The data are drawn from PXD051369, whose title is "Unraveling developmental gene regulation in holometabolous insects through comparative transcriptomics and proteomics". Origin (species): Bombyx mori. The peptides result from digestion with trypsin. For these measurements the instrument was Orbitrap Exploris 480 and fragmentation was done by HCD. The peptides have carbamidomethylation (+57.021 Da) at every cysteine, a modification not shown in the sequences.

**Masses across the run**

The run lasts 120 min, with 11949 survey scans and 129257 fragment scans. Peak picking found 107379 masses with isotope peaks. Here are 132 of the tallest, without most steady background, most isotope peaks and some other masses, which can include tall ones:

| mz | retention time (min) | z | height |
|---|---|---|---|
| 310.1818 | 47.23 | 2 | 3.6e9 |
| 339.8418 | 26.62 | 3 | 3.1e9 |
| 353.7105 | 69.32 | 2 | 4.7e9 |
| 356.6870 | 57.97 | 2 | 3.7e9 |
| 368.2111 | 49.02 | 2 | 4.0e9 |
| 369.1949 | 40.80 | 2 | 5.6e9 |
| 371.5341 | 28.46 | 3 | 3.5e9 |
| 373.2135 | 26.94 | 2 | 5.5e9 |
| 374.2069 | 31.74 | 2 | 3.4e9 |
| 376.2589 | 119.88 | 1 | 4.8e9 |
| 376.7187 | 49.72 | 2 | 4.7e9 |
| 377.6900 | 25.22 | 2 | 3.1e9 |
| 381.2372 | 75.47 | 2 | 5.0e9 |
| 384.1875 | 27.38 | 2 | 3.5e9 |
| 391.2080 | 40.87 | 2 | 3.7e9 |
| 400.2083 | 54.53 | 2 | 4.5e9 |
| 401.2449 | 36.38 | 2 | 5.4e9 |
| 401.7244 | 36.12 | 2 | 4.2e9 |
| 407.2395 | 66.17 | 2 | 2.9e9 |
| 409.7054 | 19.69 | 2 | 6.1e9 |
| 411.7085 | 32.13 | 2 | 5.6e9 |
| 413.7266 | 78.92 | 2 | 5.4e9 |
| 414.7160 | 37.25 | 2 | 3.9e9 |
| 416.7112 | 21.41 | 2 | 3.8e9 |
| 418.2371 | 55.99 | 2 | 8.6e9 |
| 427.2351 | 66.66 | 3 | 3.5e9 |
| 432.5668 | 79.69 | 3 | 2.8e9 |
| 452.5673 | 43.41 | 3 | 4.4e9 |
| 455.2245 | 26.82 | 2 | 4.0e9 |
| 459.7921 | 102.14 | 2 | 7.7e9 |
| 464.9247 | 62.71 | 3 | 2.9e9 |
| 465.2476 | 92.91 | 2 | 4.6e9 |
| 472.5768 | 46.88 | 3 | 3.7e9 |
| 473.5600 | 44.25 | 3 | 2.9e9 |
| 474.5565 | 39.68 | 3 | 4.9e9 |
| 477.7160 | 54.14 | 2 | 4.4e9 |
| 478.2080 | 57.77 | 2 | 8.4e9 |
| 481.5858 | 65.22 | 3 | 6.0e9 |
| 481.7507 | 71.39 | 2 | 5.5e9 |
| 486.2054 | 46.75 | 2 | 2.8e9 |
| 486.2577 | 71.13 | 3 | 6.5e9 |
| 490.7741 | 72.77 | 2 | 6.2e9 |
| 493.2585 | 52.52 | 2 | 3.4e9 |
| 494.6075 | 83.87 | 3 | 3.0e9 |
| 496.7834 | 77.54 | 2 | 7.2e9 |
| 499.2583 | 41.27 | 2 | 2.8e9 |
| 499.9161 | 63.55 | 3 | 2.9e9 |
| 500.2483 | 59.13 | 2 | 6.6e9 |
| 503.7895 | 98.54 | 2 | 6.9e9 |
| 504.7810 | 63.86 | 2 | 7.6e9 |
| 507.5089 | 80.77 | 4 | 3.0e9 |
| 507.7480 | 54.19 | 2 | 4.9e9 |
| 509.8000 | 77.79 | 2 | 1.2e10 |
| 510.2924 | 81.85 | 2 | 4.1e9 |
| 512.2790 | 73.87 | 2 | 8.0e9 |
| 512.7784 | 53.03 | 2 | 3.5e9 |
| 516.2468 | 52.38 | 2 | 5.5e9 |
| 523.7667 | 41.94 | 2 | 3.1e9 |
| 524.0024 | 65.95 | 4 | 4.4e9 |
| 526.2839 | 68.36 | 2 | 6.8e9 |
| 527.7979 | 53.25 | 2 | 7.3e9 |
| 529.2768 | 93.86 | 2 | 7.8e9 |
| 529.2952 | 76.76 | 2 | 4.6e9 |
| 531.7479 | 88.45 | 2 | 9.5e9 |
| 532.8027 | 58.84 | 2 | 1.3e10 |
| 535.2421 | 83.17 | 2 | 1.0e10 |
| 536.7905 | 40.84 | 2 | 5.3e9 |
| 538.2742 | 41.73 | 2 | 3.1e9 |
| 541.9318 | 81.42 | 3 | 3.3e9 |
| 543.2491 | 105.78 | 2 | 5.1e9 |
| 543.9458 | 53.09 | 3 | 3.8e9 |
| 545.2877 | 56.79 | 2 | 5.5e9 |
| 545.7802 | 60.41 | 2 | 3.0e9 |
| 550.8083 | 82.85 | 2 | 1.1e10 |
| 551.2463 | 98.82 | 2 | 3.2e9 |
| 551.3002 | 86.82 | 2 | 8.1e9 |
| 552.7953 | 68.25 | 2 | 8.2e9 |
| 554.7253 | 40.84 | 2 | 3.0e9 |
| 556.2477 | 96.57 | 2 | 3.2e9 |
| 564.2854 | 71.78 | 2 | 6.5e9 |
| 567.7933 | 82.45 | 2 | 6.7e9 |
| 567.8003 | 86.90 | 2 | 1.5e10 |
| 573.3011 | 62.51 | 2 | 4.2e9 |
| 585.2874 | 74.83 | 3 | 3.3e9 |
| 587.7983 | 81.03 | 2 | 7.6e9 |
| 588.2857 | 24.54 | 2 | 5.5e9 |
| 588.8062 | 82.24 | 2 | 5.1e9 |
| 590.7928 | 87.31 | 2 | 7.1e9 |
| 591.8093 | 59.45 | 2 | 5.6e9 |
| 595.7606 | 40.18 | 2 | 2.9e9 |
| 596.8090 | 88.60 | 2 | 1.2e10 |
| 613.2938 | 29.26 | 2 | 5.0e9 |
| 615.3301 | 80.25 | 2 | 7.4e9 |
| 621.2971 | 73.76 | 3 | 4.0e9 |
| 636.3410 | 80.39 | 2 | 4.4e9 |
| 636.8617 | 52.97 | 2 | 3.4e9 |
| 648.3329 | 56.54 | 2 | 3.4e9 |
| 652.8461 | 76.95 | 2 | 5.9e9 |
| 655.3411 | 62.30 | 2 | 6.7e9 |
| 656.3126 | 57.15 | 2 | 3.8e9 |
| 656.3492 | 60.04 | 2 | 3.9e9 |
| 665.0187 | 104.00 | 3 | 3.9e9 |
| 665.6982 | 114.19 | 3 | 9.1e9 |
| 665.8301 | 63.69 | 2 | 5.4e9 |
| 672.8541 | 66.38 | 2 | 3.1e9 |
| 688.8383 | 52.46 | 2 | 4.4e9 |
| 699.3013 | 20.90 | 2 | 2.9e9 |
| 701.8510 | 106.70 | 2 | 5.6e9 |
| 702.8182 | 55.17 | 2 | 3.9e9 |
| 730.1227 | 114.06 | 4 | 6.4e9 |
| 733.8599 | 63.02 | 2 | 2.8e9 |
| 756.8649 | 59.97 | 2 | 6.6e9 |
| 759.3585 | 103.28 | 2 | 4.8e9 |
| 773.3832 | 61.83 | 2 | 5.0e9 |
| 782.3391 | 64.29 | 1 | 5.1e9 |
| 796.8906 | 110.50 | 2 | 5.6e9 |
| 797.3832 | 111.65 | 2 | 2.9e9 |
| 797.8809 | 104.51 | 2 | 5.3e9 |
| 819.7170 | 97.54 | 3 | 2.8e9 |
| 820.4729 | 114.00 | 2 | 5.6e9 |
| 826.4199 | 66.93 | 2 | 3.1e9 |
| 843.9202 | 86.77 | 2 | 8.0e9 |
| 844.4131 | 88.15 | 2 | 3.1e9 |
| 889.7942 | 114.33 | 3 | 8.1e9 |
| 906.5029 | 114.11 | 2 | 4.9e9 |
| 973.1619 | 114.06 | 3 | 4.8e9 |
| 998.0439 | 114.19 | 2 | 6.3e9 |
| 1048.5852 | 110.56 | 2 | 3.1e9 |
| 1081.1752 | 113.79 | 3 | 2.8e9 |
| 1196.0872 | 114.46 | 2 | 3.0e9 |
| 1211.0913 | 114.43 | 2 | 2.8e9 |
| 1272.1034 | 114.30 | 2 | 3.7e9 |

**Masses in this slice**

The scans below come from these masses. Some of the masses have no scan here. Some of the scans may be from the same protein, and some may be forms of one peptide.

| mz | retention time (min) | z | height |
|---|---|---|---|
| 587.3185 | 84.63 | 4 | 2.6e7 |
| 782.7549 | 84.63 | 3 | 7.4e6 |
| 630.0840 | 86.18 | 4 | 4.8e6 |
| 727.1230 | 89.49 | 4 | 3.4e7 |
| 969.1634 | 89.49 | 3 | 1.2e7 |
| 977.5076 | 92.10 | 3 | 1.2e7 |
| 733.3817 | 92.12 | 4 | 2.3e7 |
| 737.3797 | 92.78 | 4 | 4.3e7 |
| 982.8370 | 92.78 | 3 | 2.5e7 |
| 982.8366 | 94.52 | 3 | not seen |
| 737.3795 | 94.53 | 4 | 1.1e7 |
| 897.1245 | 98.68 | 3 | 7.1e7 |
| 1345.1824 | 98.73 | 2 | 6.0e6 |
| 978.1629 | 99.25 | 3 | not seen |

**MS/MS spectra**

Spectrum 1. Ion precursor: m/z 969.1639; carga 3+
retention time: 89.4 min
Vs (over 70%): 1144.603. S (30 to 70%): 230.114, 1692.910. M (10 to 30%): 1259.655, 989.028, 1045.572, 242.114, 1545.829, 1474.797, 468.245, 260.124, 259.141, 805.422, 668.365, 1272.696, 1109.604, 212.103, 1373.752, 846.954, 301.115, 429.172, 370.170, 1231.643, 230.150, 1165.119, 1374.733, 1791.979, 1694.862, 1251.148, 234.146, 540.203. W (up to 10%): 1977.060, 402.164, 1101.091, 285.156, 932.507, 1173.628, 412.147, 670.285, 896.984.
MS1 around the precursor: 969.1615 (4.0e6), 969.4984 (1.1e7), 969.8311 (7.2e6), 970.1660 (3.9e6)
Match: SATQGN(deam)QQINAVFATTKPEIHSLSFSK, 90%
From: Vitellogenin (VG, Q27309)
Ion assignments: {"y10": 1144.603, "int TQ": 230.114, "y15": 1692.910, "y23++": 1259.655, "y18++": 989.028, "y19++": 1045.572, "b3-H2O": 242.114, "y14": 1545.829, "y13": 1474.797, "y4": 468.245, "b3": 260.124, "y7": 805.422, "y6": 668.365, "y11": 1272.696, "y20++": 1109.604, "int TQ-H2O": 212.103, "y12": 1373.752, "y15++": 846.954, "int QGN(deam)": 301.115, "int QGN(deam)Q": 429.172, "b4-H2O": 370.170, "int TK": 230.150, "y21-NH3++": 1165.119, "y16": 1791.979, "y23-NH3++": 1251.148, "y2": 234.146, "y18": 1977.060, "int TQGN(deam)": 402.164, "y20-NH3++": 1101.091, "int NAV": 285.156, "y21++": 1173.628, "b7-H2O": 670.285}

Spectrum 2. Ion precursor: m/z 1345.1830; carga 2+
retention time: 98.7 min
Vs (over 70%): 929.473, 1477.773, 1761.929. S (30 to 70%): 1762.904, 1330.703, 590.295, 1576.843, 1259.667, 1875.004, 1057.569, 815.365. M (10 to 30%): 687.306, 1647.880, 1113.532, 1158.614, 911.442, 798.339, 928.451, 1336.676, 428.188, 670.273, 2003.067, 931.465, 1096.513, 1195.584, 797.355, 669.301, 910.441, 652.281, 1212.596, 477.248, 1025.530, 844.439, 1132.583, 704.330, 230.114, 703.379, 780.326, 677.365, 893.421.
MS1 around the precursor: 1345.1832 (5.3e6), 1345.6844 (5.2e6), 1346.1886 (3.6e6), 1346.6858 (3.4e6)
Match: SATQGNQQINAVFATTKPEIHSLSF, 99%
From: Vitellogenin (VG, Q27309)
Ion assignments: {"y8": 929.473, "y13": 1477.773, "y16": 1761.929, "y12": 1330.703, "y5": 590.295, "y14": 1576.843, "y11": 1259.667, "y17": 1875.004, "y9": 1057.569, "b8": 815.365, "b7": 687.306, "y15": 1647.880, "b11": 1113.532, "y10": 1158.614, "b8-NH3": 798.339, "b9": 928.451, "precursor-NH3++": 1336.676, "int QGNQ": 428.188, "y18": 2003.067, "b11-NH3": 1096.513, "b12-NH3": 1195.584, "b8-H2O": 797.355, "b7-H2O": 669.301, "b9-H2O": 910.441, "b12": 1212.596, "int PEIH": 477.248, "int TQ": 230.114, "y6": 703.379, "int PEIHSL": 677.365}

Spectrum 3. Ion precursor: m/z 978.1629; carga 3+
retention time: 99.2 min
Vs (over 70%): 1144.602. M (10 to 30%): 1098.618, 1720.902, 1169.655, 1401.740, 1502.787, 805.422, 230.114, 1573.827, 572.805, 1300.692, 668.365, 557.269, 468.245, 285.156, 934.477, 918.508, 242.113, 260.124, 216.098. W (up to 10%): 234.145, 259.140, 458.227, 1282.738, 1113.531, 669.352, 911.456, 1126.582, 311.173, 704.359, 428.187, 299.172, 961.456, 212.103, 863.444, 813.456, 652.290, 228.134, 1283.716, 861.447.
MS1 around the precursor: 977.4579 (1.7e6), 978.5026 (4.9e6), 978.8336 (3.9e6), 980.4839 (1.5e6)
Relative to scan 1, this peptide measures about 27.00 Da heavier. Recurring here: that scan's b3, y2, y4, y6, y7 and y10.
Match: SATQGNQQINAVFATTK(fo)PEIHSLSFSK, 90%
From: Vitellogenin (VG, Q27309)
Ion assignments: {"y10": 1144.602, "y15": 1720.902, "y12": 1401.740, "y13": 1502.787, "y7": 805.422, "int TQ": 230.114, "y14": 1573.827, "y10++": 572.805, "y11": 1300.692, "y6": 668.365, "y4": 468.245, "int NAV": 285.156, "b18-H2O++": 934.477, "y8": 918.508, "b3-H2O": 242.113, "b3": 260.124, "y2": 234.145, "b11": 1113.531, "y10-H2O": 1126.582, "int QGNQ": 428.187, "int INA": 299.172, "int TQ-H2O": 212.103, "int IN": 228.134}

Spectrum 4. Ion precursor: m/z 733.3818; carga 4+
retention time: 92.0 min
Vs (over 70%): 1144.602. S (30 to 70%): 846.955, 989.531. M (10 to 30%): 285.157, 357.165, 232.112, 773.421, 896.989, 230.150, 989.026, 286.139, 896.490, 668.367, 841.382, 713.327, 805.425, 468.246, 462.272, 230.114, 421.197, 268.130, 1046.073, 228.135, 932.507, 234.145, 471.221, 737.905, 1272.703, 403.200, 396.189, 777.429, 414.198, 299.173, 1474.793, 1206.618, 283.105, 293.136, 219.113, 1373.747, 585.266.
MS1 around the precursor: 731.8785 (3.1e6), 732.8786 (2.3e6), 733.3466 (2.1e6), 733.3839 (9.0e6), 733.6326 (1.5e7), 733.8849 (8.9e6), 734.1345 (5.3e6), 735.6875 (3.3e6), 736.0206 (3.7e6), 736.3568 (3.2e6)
Against scan 3, this peptide measures about 1.97 Da lighter. Shared peaks include that scan's y2, y4, y6, y7 and y10.
Match: (+26)-SATQGNQQINAVFATTKPEIHSLSFSK, 90%
From: Vitellogenin (VG, Q27309)
Ion assignments: {"y10": 1144.602, "y15++": 846.955, "y18++ iso1": 989.531, "int NAV": 285.157, "y14++": 773.421, "y16++ iso1": 896.989, "int TK": 230.150, "y18++": 989.026, "b3": 286.139, "y16++": 896.490, "y6": 668.367, "b8": 841.382, "b7": 713.327, "y7": 805.425, "y4": 468.246, "int TQ": 230.114, "b3-H2O": 268.130, "int IN": 228.135, "y2": 234.145, "b5": 471.221, "y13++": 737.905, "y11": 1272.703, "b4-H2O": 396.189, "b4": 414.198, "int INA": 299.173, "y13": 1474.793, "int FA": 219.113, "y12": 1373.747, "b6": 585.266}

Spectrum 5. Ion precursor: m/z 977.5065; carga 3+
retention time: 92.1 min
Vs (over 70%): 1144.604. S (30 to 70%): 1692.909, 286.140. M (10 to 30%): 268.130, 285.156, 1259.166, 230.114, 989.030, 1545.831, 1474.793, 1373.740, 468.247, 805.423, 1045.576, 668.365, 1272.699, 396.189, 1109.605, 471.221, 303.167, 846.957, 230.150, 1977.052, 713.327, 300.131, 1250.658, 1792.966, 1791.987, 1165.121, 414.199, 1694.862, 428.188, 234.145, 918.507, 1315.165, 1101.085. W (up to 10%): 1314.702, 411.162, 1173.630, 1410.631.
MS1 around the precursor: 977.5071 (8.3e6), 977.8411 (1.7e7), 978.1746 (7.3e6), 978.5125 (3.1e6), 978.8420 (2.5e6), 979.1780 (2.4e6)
The same neutral mass as scan 4, in a different charge state and at about the same time. Shared peaks include scan 4's y6, y7, y10, y11, y12, y13, y15++ and y18++.
Match: (+26)-SATQGNQQINAVFATTKPEIHSLSFSK, 90%
From: Vitellogenin (VG, Q27309)
Ion assignments: {"y10": 1144.604, "y15": 1692.909, "b3": 286.140, "b3-H2O": 268.130, "int NAV": 285.156, "y23++": 1259.166, "int TQ": 230.114, "y18++": 989.030, "y14": 1545.831, "y13": 1474.793, "y12": 1373.740, "y4": 468.247, "y7": 805.423, "y19++": 1045.576, "y6": 668.365, "y11": 1272.699, "b4-H2O": 396.189, "y20++": 1109.605, "b5": 471.221, "y15++": 846.957, "int TK": 230.150, "y18": 1977.052, "b7": 713.327, "int QGN": 300.131, "y23-NH3++": 1250.658, "y21-NH3++": 1165.121, "b4": 414.199, "int QGNQ": 428.188, "y2": 234.145, "y8": 918.507, "y20-NH3++": 1101.085, "y21++": 1173.630}

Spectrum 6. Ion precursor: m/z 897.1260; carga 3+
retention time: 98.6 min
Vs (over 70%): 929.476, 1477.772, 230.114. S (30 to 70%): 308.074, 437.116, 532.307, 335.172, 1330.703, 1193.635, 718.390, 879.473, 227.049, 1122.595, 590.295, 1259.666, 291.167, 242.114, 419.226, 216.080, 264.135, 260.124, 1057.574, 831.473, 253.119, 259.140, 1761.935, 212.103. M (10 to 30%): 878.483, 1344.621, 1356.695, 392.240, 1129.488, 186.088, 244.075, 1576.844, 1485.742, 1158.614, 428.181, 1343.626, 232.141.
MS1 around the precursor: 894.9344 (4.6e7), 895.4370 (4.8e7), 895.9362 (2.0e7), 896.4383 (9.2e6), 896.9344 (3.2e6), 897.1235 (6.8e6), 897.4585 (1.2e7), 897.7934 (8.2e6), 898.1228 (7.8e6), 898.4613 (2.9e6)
Same neutral mass as scan 2, in a different charge state and at about the same time. Recurring here: that scan's y8, y9, y10, y11, y12, y13, y14 and y16.
Match: SATQGNQQINAVFATTKPEIHSLSF, 90%
From: Vitellogenin (VG, Q27309)
Ion assignments: {"y8": 929.476, "y13": 1477.772, "y12": 1330.703, "y5": 590.295, "y11": 1259.666, "b3-H2O": 242.114, "b3": 260.124, "y9": 1057.574, "y2": 253.119, "y16": 1761.935, "y14": 1576.844, "y10": 1158.614, "b5-NH3": 428.181}

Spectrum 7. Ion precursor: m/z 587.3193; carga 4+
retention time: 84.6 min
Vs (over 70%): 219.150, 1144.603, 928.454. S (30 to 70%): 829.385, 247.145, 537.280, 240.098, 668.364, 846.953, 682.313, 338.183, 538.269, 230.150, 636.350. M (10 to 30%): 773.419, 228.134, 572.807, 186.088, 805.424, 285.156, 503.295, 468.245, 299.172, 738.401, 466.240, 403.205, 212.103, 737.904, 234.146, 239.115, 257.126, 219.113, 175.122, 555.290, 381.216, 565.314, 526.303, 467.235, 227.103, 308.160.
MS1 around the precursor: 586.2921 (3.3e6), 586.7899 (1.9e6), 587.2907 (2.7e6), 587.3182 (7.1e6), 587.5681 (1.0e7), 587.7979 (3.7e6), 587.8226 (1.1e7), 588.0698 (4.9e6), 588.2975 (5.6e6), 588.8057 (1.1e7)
Compared with scan 1, the neutral mass is about 559.22 Da lighter. The peaks in common include scan 1's y2, y4, y6, y7, y10 and y15++.
Match: QQINAVFATTKPEIHSLSFSK, 99%
From: Vitellogenin (VG, Q27309)
Ion assignments: {"int VF-CO": 219.150, "y10": 1144.603, "int VF": 247.145, "b5-H2O": 537.280, "b2-NH3": 240.098, "y6": 668.364, "y15++": 846.953, "int IHS": 338.183, "b5-NH3": 538.269, "int TK": 230.150, "b6-H2O": 636.350, "y14++": 773.419, "int IN": 228.134, "y10++": 572.807, "int NA": 186.088, "y7": 805.424, "int NAV": 285.156, "y4": 468.245, "int INA": 299.172, "y13++ iso1": 738.401, "b4-H2O": 466.240, "y13++": 737.904, "y2": 234.146, "b2-H2O": 239.115, "b2": 257.126, "int FA": 219.113, "b5": 555.290, "y3": 381.216, "int PE": 227.103}

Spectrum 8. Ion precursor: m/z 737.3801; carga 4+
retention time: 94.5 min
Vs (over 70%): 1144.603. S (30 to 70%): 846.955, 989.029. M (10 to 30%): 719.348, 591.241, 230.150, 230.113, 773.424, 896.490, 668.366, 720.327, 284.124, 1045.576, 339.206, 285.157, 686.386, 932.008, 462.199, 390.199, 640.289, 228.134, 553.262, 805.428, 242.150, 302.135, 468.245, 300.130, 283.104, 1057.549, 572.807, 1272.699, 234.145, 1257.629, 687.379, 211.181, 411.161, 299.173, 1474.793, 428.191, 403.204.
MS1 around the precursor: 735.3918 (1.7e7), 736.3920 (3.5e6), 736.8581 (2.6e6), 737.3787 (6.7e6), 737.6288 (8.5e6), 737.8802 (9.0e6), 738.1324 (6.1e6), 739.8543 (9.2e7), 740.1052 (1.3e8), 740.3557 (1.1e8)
Against scan 3, this peptide measures about 14.02 Da heavier. The peaks in common include that scan's y2, y4, y6, y7, y10 and y10++.
Match: (ac)-SATQGNQQINAVFATTKPEIHSLSFSK, 80%
From: Vitellogenin (VG, Q27309), if the peptide is right
Ion assignments: {"y10": 1144.603, "y15++": 846.955, "y18++": 989.029, "int TK": 230.150, "int TQ": 230.113, "y14++": 773.424, "y16++": 896.490, "y6": 668.366, "b3-H2O": 284.124, "y19++": 1045.576, "int NAV": 285.157, "y17++": 932.008, "int IN": 228.134, "y7": 805.428, "int QI": 242.150, "b3": 302.135, "y4": 468.245, "int QGN": 300.130, "y10++": 572.807, "y11": 1272.699, "y2": 234.145, "y12++": 687.379, "int INA": 299.173, "y13": 1474.793, "int QGNQ": 428.191}

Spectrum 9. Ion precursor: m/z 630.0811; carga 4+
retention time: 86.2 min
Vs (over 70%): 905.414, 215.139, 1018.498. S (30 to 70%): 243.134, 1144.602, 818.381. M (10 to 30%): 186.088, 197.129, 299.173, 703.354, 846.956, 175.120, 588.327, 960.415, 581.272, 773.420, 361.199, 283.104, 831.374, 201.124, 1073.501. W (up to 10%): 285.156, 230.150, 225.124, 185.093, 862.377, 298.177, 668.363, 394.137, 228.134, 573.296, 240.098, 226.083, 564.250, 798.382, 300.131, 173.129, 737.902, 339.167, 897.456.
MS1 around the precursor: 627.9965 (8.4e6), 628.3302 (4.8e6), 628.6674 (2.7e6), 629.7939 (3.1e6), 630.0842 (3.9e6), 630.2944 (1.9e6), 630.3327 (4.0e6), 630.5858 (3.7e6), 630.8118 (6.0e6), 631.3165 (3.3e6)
Compared with scan 7, the neutral mass is about 171.05 Da heavier. The peaks in common include scan 7's y6, y10, y13++, y14++ and y15++.
Match: GNQQINAVFATTKPEIHSLSFSK, 90%
From: Vitellogenin (VG, Q27309)
Ion assignments: {"y10": 1144.602, "y15++": 846.956, "y14++": 773.420, "b3-NH3": 283.104, "y6": 668.363, "b3": 300.131, "y13++": 737.902}

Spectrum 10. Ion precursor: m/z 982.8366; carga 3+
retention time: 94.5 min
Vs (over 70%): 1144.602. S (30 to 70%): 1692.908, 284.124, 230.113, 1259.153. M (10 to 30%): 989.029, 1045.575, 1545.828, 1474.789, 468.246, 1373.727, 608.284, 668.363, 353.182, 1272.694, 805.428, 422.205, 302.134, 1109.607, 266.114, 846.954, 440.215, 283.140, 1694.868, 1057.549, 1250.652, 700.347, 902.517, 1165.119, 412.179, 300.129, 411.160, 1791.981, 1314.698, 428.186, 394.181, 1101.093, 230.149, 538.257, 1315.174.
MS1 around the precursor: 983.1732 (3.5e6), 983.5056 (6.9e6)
Against scan 3, the neutral mass is about 14.02 Da heavier. Shared peaks include scan 3's y4, y6, y7 and y10.
Match: (ac)-SATQGNQQINAVFATTKPEIHSLSFSK, 85%
From: Vitellogenin (VG, Q27309)
Ion assignments: {"y10": 1144.602, "y15": 1692.908, "b3-H2O": 284.124, "int TQ": 230.113, "y23++": 1259.153, "y18++": 989.029, "y19++": 1045.575, "y14": 1545.828, "y13": 1474.789, "y4": 468.246, "y12": 1373.727, "y6": 668.363, "y11": 1272.694, "y7": 805.428, "b3": 302.134, "y20++": 1109.607, "y15++": 846.954, "y23-NH3++": 1250.652, "y21-NH3++": 1165.119, "b4-H2O": 412.179, "int QGN": 300.129, "y16": 1791.981, "y24-NH3++": 1314.698, "int QGNQ": 428.186, "y20-NH3++": 1101.093, "int TK": 230.149}

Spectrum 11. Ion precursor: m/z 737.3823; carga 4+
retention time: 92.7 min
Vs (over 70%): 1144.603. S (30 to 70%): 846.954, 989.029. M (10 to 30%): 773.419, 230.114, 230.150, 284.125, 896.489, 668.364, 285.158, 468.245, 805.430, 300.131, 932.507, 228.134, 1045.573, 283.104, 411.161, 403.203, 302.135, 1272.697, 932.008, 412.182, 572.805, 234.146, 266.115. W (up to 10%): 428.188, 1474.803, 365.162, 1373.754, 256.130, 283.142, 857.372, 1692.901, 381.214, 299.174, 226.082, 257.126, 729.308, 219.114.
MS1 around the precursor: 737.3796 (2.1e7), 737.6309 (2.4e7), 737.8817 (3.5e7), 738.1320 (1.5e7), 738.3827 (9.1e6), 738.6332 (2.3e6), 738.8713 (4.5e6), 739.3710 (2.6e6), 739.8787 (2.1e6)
The same neutral mass as scan 10, at another charge, but 2 min earlier. Recurring here: scan 10's y10, y11, y12, y13, y15, y15++, y18++ and y19++.
Match: (ac)-SATQGNQQINAVFATTKPEIHSLSFSK, 85%
From: Vitellogenin (VG, Q27309)
Ion assignments: {"y10": 1144.603, "y15++": 846.954, "y18++": 989.029, "y14++": 773.419, "int TQ": 230.114, "int TK": 230.150, "b3-H2O": 284.125, "y16++": 896.489, "y6": 668.364, "int NAV": 285.158, "y4": 468.245, "y7": 805.430, "int QGN": 300.131, "y17++ iso1": 932.507, "int IN": 228.134, "y19++": 1045.573, "b3": 302.135, "y11": 1272.697, "y17++": 932.008, "b4-H2O": 412.182, "y10++": 572.805, "y2": 234.146, "int QGNQ": 428.188, "y13": 1474.803, "y12": 1373.754, "b8": 857.372, "y15": 1692.901, "y3": 381.214, "int INA": 299.174, "int QQ": 257.126, "int FA": 219.114}

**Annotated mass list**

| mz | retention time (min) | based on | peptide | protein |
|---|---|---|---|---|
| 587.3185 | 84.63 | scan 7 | QQINAVFATTKPEIHSLSFSK | VG |
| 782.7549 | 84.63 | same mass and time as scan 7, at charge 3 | QQINAVFATTKPEIHSLSFSK | VG |
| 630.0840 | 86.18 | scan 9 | GNQQINAVFATTKPEIHSLSFSK | VG |
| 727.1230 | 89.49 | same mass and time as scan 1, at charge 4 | SATQGN(deam)QQINAVFATTKPEIHSLSFSK | VG |
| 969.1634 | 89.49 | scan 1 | SATQGN(deam)QQINAVFATTKPEIHSLSFSK | VG |
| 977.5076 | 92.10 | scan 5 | (+26)-SATQGNQQINAVFATTKPEIHSLSFSK | VG |
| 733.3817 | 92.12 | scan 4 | (+26)-SATQGNQQINAVFATTKPEIHSLSFSK | VG |
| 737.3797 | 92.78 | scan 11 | (ac)-SATQGNQQINAVFATTKPEIHSLSFSK | VG |
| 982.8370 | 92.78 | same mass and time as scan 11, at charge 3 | (ac)-SATQGNQQINAVFATTKPEIHSLSFSK | VG |
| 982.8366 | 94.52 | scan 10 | (ac)-SATQGNQQINAVFATTKPEIHSLSFSK | VG |
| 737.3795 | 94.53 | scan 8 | (ac)-SATQGNQQINAVFATTKPEIHSLSFSK (uncertain) | VG, if the peptide is right |
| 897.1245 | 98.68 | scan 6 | SATQGNQQINAVFATTKPEIHSLSF | VG |
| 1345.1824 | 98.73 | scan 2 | SATQGNQQINAVFATTKPEIHSLSF | VG |
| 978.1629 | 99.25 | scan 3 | SATQGNQQINAVFATTK(fo)PEIHSLSFSK | VG |

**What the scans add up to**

- Scans 1, 2, 3, 4, 5, 6, 7, 9, 10 and 11: 4 peptides of Vitellogenin (VG, Q27309). These scans cover residues 1242-1268 of its 1782 residues. Scan 8 may belong here too.